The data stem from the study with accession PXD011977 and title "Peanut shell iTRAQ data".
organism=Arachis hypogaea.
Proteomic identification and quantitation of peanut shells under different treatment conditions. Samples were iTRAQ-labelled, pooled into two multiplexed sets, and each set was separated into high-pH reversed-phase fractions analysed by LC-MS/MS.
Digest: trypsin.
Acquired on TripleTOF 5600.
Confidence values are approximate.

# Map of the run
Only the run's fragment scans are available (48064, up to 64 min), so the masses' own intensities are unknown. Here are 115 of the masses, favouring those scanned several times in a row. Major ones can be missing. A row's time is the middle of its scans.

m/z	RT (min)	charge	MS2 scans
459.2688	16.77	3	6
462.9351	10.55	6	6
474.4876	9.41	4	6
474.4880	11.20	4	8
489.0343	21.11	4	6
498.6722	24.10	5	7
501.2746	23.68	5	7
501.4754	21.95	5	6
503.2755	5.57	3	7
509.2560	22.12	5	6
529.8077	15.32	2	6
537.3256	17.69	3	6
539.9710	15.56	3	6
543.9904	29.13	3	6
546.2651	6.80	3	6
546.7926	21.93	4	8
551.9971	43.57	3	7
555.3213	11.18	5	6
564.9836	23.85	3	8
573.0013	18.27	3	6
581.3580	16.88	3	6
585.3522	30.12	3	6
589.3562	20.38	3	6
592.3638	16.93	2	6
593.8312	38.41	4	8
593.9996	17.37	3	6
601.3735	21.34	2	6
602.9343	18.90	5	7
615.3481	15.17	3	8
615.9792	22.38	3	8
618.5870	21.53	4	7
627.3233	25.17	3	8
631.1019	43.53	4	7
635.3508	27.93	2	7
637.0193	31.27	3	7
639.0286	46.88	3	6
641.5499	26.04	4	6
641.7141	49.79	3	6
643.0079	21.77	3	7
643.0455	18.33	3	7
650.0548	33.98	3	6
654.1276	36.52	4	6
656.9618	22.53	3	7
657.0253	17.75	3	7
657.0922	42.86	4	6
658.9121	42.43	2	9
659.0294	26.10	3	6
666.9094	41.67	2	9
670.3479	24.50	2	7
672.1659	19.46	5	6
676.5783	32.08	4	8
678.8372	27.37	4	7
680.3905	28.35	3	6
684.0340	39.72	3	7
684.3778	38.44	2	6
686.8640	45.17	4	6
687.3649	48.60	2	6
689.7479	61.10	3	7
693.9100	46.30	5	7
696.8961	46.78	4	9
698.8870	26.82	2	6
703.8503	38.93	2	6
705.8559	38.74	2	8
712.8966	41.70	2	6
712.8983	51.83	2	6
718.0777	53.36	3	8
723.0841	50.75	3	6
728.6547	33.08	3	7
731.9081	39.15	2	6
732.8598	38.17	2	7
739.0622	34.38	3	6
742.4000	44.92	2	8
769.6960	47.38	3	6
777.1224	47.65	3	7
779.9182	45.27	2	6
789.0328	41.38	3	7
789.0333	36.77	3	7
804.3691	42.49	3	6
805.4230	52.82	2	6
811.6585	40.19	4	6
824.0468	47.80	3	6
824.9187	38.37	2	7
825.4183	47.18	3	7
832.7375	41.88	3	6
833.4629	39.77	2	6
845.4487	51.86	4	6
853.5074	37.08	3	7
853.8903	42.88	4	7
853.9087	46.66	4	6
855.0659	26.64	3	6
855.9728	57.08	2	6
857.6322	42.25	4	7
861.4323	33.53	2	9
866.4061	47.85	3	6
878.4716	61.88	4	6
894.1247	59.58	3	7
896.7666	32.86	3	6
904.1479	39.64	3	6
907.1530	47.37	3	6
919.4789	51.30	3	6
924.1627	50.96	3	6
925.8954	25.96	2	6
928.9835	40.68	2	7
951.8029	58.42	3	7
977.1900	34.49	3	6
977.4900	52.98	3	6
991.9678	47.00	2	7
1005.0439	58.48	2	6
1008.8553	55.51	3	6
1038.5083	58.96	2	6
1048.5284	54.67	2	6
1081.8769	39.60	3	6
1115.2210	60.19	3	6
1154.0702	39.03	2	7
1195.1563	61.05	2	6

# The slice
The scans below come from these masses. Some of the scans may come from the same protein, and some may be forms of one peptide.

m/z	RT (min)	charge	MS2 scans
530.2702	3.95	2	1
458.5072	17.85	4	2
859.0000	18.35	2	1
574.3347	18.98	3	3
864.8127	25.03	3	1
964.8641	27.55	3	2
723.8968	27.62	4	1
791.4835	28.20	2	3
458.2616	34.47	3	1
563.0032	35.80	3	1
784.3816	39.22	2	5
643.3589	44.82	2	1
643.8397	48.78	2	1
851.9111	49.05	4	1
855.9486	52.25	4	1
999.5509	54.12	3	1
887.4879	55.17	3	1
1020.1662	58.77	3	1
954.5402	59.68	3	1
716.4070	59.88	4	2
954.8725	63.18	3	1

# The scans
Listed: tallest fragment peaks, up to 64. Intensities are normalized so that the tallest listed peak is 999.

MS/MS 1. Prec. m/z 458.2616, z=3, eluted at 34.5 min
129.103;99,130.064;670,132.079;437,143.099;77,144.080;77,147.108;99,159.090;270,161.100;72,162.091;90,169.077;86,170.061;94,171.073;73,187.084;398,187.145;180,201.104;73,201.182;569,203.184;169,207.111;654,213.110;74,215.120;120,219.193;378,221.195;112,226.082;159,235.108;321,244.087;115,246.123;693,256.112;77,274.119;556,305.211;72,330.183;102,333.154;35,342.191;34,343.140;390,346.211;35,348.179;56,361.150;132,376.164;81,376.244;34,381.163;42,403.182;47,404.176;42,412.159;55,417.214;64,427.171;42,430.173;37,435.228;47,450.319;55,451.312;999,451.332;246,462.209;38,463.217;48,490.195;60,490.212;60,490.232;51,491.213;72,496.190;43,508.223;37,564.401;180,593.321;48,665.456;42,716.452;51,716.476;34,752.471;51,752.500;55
Putative peptide: SWSFISTLK(itraq8) - 0.99
From: Legume lectin domain-containing protein (Ahy_A09g041435, A0A445BCS5)
Ions assigned:
- Imm-W, 159.09
- a2, 246.12
- b2-18, 256.11
- b2, 274.12
- tag ion, 305.21
- a3, 333.15
- b3-18, 343.14
- b3, 361.15
- y1, 451.31
- b4-18, 490.21
- b4, 508.22
- y2, 564.40
- y3, 665.46
- y4, 752.47

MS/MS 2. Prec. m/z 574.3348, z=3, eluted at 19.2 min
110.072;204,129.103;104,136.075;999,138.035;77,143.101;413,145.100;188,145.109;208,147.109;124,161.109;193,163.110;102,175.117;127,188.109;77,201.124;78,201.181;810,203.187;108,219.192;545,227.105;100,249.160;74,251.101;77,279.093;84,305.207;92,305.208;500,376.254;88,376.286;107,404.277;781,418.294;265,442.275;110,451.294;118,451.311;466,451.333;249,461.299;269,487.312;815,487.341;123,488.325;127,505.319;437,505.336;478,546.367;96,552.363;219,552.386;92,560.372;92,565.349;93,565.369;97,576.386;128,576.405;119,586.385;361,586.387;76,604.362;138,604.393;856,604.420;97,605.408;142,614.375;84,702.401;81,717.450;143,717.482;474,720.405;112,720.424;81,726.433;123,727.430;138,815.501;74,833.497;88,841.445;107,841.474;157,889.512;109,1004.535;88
Putative peptide: (itraq8)-VTVIYDSSTK(itraq8) - 0.99
From: Legume lectin domain-containing protein (Ahy_A09g041435, A0A445BCS5)
Ions assigned:
- Imm-Y, 136.08
- TV internal, 201.12
- a1, 376.29
- b1, 404.28
- y1, 451.31
- b2-18, 487.31
- b2, 505.34
- y2, 552.36
- a3, 576.41
- b3-18, 586.39
- b3, 604.39
- b4, 717.48
- y4, 726.43
- y5, 841.45
- y6, 1004.54

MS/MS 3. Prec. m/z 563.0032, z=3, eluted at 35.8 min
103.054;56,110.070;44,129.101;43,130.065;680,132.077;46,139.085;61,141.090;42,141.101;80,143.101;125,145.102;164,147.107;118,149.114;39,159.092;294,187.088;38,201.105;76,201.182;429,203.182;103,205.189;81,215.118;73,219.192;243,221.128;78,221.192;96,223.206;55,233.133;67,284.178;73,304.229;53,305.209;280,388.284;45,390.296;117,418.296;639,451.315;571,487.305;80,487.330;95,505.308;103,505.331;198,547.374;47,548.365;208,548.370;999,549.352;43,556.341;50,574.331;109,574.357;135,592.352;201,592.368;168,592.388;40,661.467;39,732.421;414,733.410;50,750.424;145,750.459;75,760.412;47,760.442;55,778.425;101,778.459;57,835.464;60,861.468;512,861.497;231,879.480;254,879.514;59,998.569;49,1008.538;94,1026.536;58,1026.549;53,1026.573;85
Putative peptide: (itraq8)-ISSWTFLPK(itraq8) - 0.99
From: procollagen-proline 4-dioxygenase (Ahy_A01g000900, A0A445ELT5)
Ions assigned:
- Imm-W, 159.09
- tag ion, 305.21
- a1, 390.30
- b1, 418.30
- y1, 451.32
- b2, 505.33
- y2, 548.37
- b3-18, 574.36
- b3, 592.37
- y3, 661.47
- b4-18, 760.44
- b4, 778.43
- b5-18, 861.47
- b5, 879.48
- b6-18, 1008.54
- b6, 1026.55

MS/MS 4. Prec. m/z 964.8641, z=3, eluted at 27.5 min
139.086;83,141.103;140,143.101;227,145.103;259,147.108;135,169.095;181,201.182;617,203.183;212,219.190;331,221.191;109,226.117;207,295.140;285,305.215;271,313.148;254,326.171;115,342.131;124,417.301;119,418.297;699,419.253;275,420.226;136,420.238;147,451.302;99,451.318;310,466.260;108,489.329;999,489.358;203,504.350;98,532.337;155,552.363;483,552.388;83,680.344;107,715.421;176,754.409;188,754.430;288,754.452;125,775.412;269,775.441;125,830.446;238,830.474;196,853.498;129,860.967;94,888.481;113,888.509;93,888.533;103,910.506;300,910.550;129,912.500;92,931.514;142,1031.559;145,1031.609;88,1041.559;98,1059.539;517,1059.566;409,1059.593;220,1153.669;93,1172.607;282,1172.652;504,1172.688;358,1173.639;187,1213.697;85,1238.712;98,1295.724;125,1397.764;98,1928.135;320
Putative peptide: (itraq8)-IAPEDTQIPAGSIGGGTLGVSDTK(itraq8) - 0.99
From: Legume lectin domain-containing protein (Ahy_A09g041435, A0A445BCS5)
Ions assigned:
- tag ion, 305.22
- PED internal, 342.13
- b1, 418.30
- y1, 451.32
- b2, 489.33
- y2, 552.36
- b4, 715.42
- y4, 754.43
- b5, 830.45
- y5, 853.50
- y16^2, 860.97
- y6, 910.51
- b6, 931.51
- b7-18, 1041.56
- b7, 1059.57
- b8, 1172.65
- y10, 1238.71
- y11, 1295.72
- b11, 1397.76

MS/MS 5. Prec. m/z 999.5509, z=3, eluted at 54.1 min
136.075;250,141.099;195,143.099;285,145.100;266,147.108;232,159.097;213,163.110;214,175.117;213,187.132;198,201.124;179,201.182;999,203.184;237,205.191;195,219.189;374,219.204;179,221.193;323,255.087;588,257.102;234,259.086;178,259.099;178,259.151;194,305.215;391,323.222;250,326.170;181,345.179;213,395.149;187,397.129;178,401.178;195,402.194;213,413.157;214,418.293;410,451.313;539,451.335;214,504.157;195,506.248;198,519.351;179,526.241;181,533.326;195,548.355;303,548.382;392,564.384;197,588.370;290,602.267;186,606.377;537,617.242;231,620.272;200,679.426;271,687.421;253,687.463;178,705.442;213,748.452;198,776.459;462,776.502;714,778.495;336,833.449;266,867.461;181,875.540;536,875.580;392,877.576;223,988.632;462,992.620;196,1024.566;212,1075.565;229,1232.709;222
Putative peptide: (itraq8)-TLSVAVIN(deam)ESGDIN(deam)TIADVVDLK(itraq8) - 0.70 / (itraq8)-TLSVAVIN(deam)ESGDINTIADVVDLK(itraq8) via the M+1 peak - 0.10
From: a variant or close relative of Legume lectin domain-containing protein (Ahy_A09g041435, A0A445BCS5)
Ions assigned, assuming the first:
- y1, 451.31
- b2, 519.35
- b3-18, 588.37
- b3, 606.38
- y3, 679.43
- b4-18, 687.42
- b4, 705.44
- y4, 778.50
- b6, 875.54
- y5, 877.58
- b7, 988.63
- b9, 1232.71

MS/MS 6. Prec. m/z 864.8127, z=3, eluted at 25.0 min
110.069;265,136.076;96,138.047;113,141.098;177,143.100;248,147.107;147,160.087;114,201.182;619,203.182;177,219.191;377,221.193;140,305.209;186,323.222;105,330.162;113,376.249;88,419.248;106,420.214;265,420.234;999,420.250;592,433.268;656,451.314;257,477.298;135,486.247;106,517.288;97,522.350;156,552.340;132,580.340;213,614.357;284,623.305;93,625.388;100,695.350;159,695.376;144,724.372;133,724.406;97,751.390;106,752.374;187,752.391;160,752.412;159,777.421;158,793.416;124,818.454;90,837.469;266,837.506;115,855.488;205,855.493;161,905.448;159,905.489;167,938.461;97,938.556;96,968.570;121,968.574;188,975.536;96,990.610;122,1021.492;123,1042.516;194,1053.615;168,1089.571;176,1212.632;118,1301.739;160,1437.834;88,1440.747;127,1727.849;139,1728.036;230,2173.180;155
Putative peptide: (itraq8)-DPPYQHIGIDVN(deam)TLVSSK(itraq8) - 0.75 / (itraq8)-DPPYQHIGIDVNTLVSSK(itraq8) via the M+1 peak - 0.20
From: Legume lectin domain-containing protein (Ahy_A09g041435, A0A445BCS5)
Ions assigned, assuming the first:
- Imm-H, 110.07
- Imm-Y, 136.08
- b1, 420.23
- y1, 451.31
- b2, 517.29
- b3, 614.36
- y3, 625.39
- b4, 777.42
- b15-18^2, 975.54
- b6, 1042.52
- y7, 1053.62
- b8, 1212.63
- y11, 1437.83
- b10, 1440.75
- y17, 2173.18

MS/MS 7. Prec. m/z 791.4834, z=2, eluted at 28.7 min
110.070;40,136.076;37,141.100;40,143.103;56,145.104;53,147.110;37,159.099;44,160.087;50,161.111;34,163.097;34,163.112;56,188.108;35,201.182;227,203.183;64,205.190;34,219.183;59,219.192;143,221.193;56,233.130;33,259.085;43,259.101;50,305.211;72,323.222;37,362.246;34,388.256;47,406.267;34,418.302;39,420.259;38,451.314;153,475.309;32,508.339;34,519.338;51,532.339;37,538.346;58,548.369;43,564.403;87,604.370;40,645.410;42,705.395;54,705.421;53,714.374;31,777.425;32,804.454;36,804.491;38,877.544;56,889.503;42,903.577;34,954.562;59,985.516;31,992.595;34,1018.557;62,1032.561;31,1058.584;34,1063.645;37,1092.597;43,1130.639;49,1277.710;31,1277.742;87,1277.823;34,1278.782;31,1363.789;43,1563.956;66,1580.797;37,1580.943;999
Putative peptide: (itraq8)-TIADVVDLK(itraq8) - 0.85
From: a variant or close relative of Legume lectin domain-containing protein (Ahy_A09g041435, A0A445BCS5)
Ions assigned:
- tag ion, 305.21
- b1, 406.27
- y1, 451.31
- b2, 519.34
- y2, 564.40
- b4, 705.42
- b5, 804.49
- y6, 992.60
- b7, 1018.56
- y7, 1063.65

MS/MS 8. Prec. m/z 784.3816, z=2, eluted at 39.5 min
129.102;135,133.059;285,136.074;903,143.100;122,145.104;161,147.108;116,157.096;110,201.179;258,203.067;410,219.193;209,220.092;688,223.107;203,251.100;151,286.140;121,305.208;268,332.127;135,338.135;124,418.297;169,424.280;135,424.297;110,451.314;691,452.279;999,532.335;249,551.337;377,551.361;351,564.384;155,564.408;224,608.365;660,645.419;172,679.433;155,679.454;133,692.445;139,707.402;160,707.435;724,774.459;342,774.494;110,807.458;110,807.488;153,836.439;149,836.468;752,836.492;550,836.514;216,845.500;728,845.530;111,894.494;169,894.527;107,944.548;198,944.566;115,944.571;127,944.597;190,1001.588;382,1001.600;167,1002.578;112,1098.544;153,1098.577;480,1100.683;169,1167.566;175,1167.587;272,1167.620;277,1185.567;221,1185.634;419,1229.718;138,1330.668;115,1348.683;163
Putative peptide: (itraq8)-FVGVEFDSYSN - 0.99
From: Legume lectin domain-containing protein (Ahy_A09g041435, A0A445BCS5)
Ions assigned:
- y1, 133.06
- Imm-Y, 136.07
- y2-17, 203.07
- y2, 220.09
- GVE internal, 286.14
- SYS internal, 338.14
- a1, 424.28
- b1, 452.28
- b3, 608.37
- b4, 707.44
- b5, 836.49
- b7, 1098.58
- b8-18, 1167.59
- b9-18, 1330.67
- b9, 1348.68

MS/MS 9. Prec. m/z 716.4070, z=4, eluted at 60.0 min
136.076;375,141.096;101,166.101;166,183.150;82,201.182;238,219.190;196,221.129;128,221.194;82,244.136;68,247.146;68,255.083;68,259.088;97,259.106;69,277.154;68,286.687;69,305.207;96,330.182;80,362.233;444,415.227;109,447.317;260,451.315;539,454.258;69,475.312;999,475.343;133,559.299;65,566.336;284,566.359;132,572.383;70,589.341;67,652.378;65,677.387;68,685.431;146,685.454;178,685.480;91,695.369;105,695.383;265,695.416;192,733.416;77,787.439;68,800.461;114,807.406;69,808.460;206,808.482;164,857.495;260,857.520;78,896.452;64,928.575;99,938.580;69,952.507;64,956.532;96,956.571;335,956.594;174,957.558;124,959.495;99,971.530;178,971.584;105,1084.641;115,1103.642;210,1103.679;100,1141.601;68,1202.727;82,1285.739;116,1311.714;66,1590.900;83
Putative peptide: (itraq8)-GLPIN(deam)GVFVTFTGLGLYLEDK(itraq8) - 0.95
From: Chalcone-flavonone isomerase family protein (CHI-II, A0A0B5HBM1)
Ions assigned:
- Imm-Y, 136.08
- LY internal, 277.15
- b1, 362.23
- a2, 447.32
- y1, 451.32
- b2, 475.31
- y2, 566.34
- y3-18, 677.39
- b4, 685.45
- y3, 695.38
- y4, 808.48
- b6, 857.50
- a7, 928.58
- b7, 956.57
- y5, 971.53
- y6, 1084.64
- b8, 1103.64
- b9, 1202.73
- b10-18, 1285.74
- b13-18, 1590.90

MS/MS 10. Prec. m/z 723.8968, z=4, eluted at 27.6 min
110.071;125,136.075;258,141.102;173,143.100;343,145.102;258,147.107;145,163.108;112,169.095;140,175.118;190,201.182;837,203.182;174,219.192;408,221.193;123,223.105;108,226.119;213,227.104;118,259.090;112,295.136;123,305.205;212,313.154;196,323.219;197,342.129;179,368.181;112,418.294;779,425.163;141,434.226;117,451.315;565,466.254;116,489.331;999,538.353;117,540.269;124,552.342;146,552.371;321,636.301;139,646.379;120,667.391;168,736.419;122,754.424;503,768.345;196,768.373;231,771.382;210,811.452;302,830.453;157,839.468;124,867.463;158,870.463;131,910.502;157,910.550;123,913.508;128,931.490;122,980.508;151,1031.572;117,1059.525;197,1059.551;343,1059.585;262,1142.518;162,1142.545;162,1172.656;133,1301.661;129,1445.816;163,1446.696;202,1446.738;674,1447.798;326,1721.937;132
The same neutral mass as scan 4, in a different charge state and at about the same time. Shared peaks include scan 4's b2, b5, b7, b8, y1, y2, y4 and y6.
Putative peptide: (itraq8)-IAPEDTQIPAGSIGGGTLGVSDTK(itraq8) - 0.90
From: Legume lectin domain-containing protein (Ahy_A09g041435, A0A445BCS5)
Ions assigned:
- PAG internal, 226.12
- PED internal, 342.13
- b1, 418.29
- y1, 451.32
- b2, 489.33
- y2, 552.37
- y3, 667.39
- y4-18, 736.42
- y4, 754.42
- b5, 830.45
- y6, 910.50
- b6-18, 913.51
- b6, 931.49
- b7, 1059.55
- b8, 1172.66

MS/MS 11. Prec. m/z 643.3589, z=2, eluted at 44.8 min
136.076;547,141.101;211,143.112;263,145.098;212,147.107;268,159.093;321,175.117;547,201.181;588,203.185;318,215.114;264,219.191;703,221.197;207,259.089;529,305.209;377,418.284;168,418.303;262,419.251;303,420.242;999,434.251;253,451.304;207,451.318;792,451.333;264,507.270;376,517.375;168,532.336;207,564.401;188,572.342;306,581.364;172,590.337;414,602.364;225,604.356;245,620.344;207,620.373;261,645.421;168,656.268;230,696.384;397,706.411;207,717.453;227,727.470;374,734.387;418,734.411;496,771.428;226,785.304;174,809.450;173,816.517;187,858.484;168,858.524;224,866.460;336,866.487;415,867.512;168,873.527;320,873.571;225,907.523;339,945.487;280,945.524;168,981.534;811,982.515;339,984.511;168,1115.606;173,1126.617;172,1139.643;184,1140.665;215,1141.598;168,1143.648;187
Putative peptide: (itraq8)-DGLFGLFGR - 0.95
From: CSC1-like protein HYP1 (Ahy_A10g047556, A0A445B2Z8)
Ions assigned:
- y1, 175.12
- y2-17, 215.11
- b1, 420.24
- b3-18, 572.34
- b3, 590.34
- y6, 696.38
- y8, 866.49
- b6, 907.52

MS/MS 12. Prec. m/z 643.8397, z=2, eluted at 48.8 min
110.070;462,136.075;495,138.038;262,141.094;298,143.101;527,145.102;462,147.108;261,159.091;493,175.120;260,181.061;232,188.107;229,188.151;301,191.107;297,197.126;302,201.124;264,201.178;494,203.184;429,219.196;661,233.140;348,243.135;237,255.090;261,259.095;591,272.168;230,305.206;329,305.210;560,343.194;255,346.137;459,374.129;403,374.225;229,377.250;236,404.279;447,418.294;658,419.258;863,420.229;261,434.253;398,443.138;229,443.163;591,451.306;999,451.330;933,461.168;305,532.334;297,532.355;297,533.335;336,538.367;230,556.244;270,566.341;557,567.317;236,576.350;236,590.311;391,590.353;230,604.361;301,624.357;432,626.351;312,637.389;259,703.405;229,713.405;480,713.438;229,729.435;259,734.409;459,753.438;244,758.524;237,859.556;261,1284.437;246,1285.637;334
Putative peptide: no confident match

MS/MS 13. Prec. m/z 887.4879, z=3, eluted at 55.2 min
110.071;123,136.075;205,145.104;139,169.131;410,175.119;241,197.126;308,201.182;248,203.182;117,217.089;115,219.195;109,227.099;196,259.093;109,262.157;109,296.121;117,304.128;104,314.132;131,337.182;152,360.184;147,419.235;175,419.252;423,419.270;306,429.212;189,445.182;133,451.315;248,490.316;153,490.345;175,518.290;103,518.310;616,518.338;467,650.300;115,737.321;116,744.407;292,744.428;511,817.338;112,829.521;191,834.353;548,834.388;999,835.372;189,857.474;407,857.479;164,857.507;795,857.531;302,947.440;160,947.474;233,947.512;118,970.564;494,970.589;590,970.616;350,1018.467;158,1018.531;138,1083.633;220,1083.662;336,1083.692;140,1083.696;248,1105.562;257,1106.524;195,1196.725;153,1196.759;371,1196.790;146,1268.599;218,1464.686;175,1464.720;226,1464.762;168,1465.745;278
Putative peptide: (itraq8)-NVPELIILPVYSALPSEMQSR - 0.99
From: RNA helicase (Ahy_A09g045281, A0A445BM15)
Ions assigned:
- Imm-Y, 136.08
- y1, 175.12
- b1, 419.25
- y5, 650.30
- y6, 737.32
- b4, 744.43
- y7-17, 817.34
- y7, 834.39
- b5, 857.51
- y8, 947.47
- b6, 970.59
- b7, 1083.66
- b8, 1196.76
- y11, 1268.60
- y13, 1464.72

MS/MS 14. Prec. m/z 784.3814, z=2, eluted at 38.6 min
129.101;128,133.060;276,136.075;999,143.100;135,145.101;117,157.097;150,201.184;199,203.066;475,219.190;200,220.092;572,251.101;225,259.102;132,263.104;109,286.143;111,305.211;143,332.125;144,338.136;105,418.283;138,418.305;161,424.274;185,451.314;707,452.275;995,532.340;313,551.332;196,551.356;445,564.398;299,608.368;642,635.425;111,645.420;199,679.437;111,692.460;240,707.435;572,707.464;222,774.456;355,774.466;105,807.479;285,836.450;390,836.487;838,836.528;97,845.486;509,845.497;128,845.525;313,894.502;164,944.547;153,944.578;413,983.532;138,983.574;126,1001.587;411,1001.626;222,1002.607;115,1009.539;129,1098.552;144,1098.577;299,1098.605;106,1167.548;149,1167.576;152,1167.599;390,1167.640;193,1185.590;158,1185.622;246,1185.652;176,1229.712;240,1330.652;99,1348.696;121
The same precursor as scan 8. The peaks in common include that scan's b1, b3, b4, b5, b7, b9, y1 and y2.
Putative peptide: (itraq8)-FVGVEFDSYSN - 0.99
From: Legume lectin domain-containing protein (Ahy_A09g041435, A0A445BCS5)
Ions assigned:
- VG-28 internal, 129.10
- y1, 133.06
- Imm-Y, 136.08
- VG internal, 157.10
- y2-17, 203.07
- y2, 220.09
- SY internal, 251.10
- tag ion, 305.21
- SYS internal, 338.14
- b1, 452.28
- b2, 551.36
- b3, 608.37
- a4, 679.44
- b4, 707.44
- b5, 836.49
- b6, 983.53
- b7, 1098.58
- b8-18, 1167.60
- b8, 1185.62
- b9-18, 1330.65
- b9, 1348.70

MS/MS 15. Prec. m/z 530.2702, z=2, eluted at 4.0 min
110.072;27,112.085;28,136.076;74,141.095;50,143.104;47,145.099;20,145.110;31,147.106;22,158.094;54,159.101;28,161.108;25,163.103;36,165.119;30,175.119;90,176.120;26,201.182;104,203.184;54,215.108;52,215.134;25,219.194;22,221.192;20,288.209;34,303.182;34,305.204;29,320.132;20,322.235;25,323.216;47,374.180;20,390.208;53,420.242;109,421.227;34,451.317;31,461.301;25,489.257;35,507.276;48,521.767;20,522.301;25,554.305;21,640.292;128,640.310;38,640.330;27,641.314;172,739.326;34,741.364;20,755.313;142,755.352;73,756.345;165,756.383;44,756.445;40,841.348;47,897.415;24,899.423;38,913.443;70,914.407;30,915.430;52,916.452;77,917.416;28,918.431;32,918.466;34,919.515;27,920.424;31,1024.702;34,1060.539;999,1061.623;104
Putative peptide: (itraq8)-N(deam)SYSAGR - 0.70
From: Legume lectin domain-containing protein (Ahy_A09g041435, A0A445BCS5), if the peptide is right
Ions assigned:
- Imm-Y, 136.08
- y1-17, 158.09
- y1, 175.12
- y3, 303.18
- y4, 390.21
- b1, 420.24
- b2-18, 489.26
- b2, 507.28
- prec-17^2, 521.77
- y6, 640.31

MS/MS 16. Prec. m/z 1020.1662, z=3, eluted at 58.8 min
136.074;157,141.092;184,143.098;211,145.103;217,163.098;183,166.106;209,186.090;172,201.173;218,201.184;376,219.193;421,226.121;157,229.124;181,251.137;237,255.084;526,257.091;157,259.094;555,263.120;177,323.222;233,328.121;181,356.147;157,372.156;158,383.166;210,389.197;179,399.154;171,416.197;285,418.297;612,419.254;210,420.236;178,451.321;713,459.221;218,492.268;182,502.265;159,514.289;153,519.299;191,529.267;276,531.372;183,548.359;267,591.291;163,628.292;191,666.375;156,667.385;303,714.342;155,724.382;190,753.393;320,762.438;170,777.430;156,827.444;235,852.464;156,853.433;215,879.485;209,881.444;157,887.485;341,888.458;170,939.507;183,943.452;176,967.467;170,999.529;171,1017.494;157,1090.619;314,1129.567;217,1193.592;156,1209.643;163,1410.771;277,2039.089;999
Putative peptide: not identified

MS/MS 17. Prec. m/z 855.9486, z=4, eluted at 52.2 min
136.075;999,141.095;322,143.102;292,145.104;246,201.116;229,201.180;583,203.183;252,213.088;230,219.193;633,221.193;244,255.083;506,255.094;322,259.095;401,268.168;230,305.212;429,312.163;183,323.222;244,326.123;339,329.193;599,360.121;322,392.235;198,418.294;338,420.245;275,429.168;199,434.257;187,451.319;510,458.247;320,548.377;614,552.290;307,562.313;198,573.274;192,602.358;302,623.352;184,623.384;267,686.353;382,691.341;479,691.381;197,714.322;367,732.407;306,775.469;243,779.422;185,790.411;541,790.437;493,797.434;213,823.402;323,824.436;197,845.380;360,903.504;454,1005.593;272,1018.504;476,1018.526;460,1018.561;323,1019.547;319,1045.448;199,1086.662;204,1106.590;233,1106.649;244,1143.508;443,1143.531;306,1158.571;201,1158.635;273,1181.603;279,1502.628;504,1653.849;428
Putative peptide: (itraq8)-QEEVIDYGEAVVMPGLIDVHVHLDEPGR - 0.90
From: allantoinase (Ahy_B10g101038, A0A444WYF6)
Ions assigned:
- Imm-Y, 136.08
- PGL internal, 268.17
- tag ion, 305.21
- y3-17, 312.16
- y3, 329.19
- b2, 562.31
- y5, 573.27
- y6, 686.35
- b4, 790.44
- y7, 823.40
- b5, 903.50
- b6, 1018.53
- b7, 1181.60
- y15, 1653.85

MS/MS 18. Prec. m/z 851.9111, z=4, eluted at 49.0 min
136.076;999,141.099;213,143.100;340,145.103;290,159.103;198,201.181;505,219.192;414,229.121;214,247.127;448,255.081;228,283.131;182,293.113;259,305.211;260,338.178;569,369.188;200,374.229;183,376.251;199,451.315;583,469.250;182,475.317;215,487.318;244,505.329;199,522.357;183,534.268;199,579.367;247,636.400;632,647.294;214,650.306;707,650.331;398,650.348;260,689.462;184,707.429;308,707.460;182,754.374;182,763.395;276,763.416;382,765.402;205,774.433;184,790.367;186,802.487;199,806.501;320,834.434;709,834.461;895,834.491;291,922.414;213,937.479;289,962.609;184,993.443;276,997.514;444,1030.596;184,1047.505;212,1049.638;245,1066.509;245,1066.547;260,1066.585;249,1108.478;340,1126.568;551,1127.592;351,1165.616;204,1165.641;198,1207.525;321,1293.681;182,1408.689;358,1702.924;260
Putative peptide: (itraq8)-TEDIAYEVSGDQNVSTALVDAFQHGDYR - 0.90
From: RING-type E3 ubiquitin transferase (Ahy_A08g037765, A0A445BRV0)
Ions assigned:
- Imm-Y, 136.08
- tag ion, 305.21
- y2, 338.18
- y5, 647.29
- b3, 650.33
- b4, 763.42
- y14^2, 790.37
- b5, 834.46
- y7, 922.41
- y8, 993.44
- b6, 997.51
- y9, 1108.48
- b7, 1126.57
- y10, 1207.53
Likely also present: (itraq8)-AVGNAGYEVGADVSGVVAGGAK(itraq8), charge 3, m/z 852.80; its peaks: y1 451.32, b2 475.32, y2 522.36, y4 636.40, y5 707.43, y6 806.50, b8 1066.55, b9 1165.62

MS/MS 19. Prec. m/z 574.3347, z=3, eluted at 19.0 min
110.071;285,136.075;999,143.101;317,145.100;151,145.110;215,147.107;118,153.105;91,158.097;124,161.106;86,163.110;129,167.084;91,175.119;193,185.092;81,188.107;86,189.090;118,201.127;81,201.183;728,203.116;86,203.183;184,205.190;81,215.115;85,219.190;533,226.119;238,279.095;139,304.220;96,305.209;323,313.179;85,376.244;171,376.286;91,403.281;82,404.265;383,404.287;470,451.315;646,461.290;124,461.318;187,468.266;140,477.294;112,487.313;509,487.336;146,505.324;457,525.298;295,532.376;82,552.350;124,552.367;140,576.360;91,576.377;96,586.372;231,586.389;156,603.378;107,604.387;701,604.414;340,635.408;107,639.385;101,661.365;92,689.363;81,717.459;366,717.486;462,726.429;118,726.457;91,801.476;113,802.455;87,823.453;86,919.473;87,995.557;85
Same precursor as scan 2 and at about the same time. Recurring here: scan 2's b1, b2, b3, b4, y1, y2 and y4.
Putative peptide: (itraq8)-VTVIYDSSTK(itraq8) - 0.99
From: Legume lectin domain-containing protein (Ahy_A09g041435, A0A445BCS5)
Ions assigned:
- Imm-Y, 136.08
- tag ion, 305.21
- a1, 376.29
- b1, 404.29
- y1, 451.32
- b2-18, 487.31
- b2, 505.32
- y2, 552.37
- b3-18, 586.39
- b3, 604.39
- b4, 717.49
- y4, 726.43
- y5-18, 823.45
- b6, 995.56

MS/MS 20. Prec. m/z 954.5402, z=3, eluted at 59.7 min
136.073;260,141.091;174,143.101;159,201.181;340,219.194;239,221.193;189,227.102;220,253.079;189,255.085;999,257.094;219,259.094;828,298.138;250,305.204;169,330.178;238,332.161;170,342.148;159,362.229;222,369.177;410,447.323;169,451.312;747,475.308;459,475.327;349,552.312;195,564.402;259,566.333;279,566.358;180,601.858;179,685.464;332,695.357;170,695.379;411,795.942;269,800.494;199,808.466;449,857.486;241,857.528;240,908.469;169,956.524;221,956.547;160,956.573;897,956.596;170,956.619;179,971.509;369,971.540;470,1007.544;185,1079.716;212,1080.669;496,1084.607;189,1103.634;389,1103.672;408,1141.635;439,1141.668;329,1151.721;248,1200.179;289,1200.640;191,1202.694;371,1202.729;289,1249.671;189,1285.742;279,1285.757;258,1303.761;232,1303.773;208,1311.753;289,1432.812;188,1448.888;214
Against scan 9, the neutral mass is about 1.00 Da lighter. Shared peaks include that scan's b1, b4, y1, y2, y3, y4 and y5.
Putative peptide: (itraq8)-GLPINGVFVTFTGLGLYLEDK(itraq8) - 0.95
From: Chalcone-flavonone isomerase family protein (CHI-II, A0A0B5HBM1)
Ions assigned:
- Imm-Y, 136.07
- b1, 362.23
- a2, 447.32
- y1, 451.31
- b2, 475.33
- y2, 566.33
- b4, 685.46
- y3, 695.38
- y4, 808.47
- y5, 971.54
- y6, 1084.61
- y7, 1141.64
- b10-17, 1285.74
- y9, 1311.75
- b11-17, 1432.81

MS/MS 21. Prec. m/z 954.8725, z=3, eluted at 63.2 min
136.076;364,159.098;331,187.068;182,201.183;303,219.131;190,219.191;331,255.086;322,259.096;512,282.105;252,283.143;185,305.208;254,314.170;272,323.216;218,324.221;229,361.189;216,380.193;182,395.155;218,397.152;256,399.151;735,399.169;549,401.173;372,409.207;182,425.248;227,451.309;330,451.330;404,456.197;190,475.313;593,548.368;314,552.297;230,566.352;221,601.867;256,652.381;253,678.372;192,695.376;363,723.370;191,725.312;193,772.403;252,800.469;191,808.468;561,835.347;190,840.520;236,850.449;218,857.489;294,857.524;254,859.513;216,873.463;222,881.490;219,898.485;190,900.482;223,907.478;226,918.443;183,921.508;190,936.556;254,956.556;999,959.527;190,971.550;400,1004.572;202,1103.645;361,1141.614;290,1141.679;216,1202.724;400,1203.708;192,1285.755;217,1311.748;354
Same neutral mass as scan 9, in a different charge state, but 3 min later. Shared peaks include scan 9's b6, b7, b8, b9, y1, y3, y4 and y5.
Putative peptide: (itraq8)-GLPIN(deam)GVFVTFTGLGLYLEDK(itraq8) - 0.95
From: Chalcone-flavonone isomerase family protein (CHI-II, A0A0B5HBM1)
Ions assigned:
- Imm-Y, 136.08
- tag ion, 305.21
- y1, 451.31
- b2, 475.31
- y2, 566.35
- y3-17, 678.37
- y3, 695.38
- b5, 800.47
- y4, 808.47
- b6, 857.49
- b7, 956.56
- y5, 971.55
- b8, 1103.65
- y7, 1141.61
- b9, 1202.72
- b10-18, 1285.76
- y9, 1311.75

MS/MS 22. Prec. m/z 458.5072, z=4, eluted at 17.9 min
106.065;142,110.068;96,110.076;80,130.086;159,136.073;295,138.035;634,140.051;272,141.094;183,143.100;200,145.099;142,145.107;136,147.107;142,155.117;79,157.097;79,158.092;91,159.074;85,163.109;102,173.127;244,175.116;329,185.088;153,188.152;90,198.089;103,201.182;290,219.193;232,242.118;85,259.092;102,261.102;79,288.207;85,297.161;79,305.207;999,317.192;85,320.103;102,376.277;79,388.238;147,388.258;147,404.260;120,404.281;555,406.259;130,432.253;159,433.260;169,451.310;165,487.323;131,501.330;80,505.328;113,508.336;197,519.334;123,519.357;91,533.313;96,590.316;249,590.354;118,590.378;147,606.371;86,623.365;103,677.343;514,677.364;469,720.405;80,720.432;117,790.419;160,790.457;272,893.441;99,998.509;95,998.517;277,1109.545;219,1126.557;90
Putative peptide: unassigned

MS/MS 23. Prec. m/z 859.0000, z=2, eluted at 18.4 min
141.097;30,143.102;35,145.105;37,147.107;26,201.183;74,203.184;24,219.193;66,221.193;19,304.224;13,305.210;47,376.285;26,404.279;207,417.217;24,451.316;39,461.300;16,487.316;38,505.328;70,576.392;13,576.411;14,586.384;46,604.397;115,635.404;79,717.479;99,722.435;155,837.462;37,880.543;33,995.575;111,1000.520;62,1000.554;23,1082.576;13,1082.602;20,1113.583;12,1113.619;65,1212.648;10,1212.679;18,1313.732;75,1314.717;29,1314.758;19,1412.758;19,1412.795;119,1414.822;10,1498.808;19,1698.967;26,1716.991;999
Putative peptide: (itraq8)-VTVIYDSPSK(itraq8) - 0.99
From: Legume lectin domain-containing protein (Ahy_A09g041435, A0A445BCS5)
Ions assigned:
- tag ion, 305.21
- a1, 376.29
- b1, 404.28
- y1, 451.32
- b2-18, 487.32
- b2, 505.33
- b3-18, 586.38
- b3, 604.40
- y3, 635.40
- b4, 717.48
- y4, 722.44
- y5, 837.46
- b5, 880.54
- b6, 995.58
- y6, 1000.52
- b7, 1082.60
- y7, 1113.62
- y8, 1212.68
- y9, 1313.73
- prec, 1716.99

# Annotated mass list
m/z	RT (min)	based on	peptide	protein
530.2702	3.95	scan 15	(itraq8)-N(deam)SYSAGR (uncertain)	Legume lectin domain-containing protein (A0A445BCS5), if the peptide is right
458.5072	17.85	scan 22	no label	-
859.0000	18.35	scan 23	(itraq8)-VTVIYDSPSK(itraq8)	Legume lectin domain-containing protein (A0A445BCS5)
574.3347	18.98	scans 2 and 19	(itraq8)-VTVIYDSSTK(itraq8)	Legume lectin domain-containing protein (A0A445BCS5)
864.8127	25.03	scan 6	(itraq8)-DPPYQHIGIDVN(deam)TLVSSK(itraq8) (uncertain)	Legume lectin domain-containing protein (A0A445BCS5)
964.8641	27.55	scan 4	(itraq8)-IAPEDTQIPAGSIGGGTLGVSDTK(itraq8)	Legume lectin domain-containing protein (A0A445BCS5)
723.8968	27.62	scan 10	(itraq8)-IAPEDTQIPAGSIGGGTLGVSDTK(itraq8)	Legume lectin domain-containing protein (A0A445BCS5)
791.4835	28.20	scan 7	(itraq8)-TIADVVDLK(itraq8)	a variant or close relative of Legume lectin domain-containing protein (A0A445BCS5)
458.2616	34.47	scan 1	SWSFISTLK(itraq8)	Legume lectin domain-containing protein (A0A445BCS5)
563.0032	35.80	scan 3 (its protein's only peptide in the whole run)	(itraq8)-ISSWTFLPK(itraq8)	procollagen-proline 4-dioxygenase (A0A445ELT5) (rests on one peptide)
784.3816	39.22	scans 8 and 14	(itraq8)-FVGVEFDSYSN	Legume lectin domain-containing protein (A0A445BCS5)
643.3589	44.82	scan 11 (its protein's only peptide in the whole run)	(itraq8)-DGLFGLFGR	CSC1-like protein HYP1 (A0A445B2Z8) (rests on one peptide)
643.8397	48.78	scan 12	no label	-
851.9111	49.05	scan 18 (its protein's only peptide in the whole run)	(itraq8)-TEDIAYEVSGDQNVSTALVDAFQHGDYR	RING-type E3 ubiquitin transferase (A0A445BRV0) (rests on one peptide)
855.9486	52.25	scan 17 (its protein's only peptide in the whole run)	(itraq8)-QEEVIDYGEAVVMPGLIDVHVHLDEPGR	allantoinase (A0A444WYF6) (rests on one peptide)
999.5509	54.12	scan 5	(itraq8)-TLSVAVIN(deam)ESGDIN(deam)TIADVVDLK(itraq8) (uncertain)	a variant or close relative of Legume lectin domain-containing protein (A0A445BCS5)
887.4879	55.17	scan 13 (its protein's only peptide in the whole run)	(itraq8)-NVPELIILPVYSALPSEMQSR	RNA helicase (A0A445BM15) (rests on one peptide)
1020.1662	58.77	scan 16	no label	-
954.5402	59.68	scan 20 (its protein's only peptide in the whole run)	(itraq8)-GLPINGVFVTFTGLGLYLEDK(itraq8)	CHI-II (rests on one peptide)
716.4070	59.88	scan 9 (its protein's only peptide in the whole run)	(itraq8)-GLPIN(deam)GVFVTFTGLGLYLEDK(itraq8)	CHI-II (rests on one peptide)
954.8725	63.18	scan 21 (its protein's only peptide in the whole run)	(itraq8)-GLPIN(deam)GVFVTFTGLGLYLEDK(itraq8)	CHI-II (rests on one peptide)

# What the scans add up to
- Scans 1, 2, 4, 5, 6, 7, 8, 10, 14, 19 and 23: 8 peptides of Legume lectin domain-containing protein (Ahy_A09g041435, A0A445BCS5) or of its close relatives. Scan 15 may belong here too.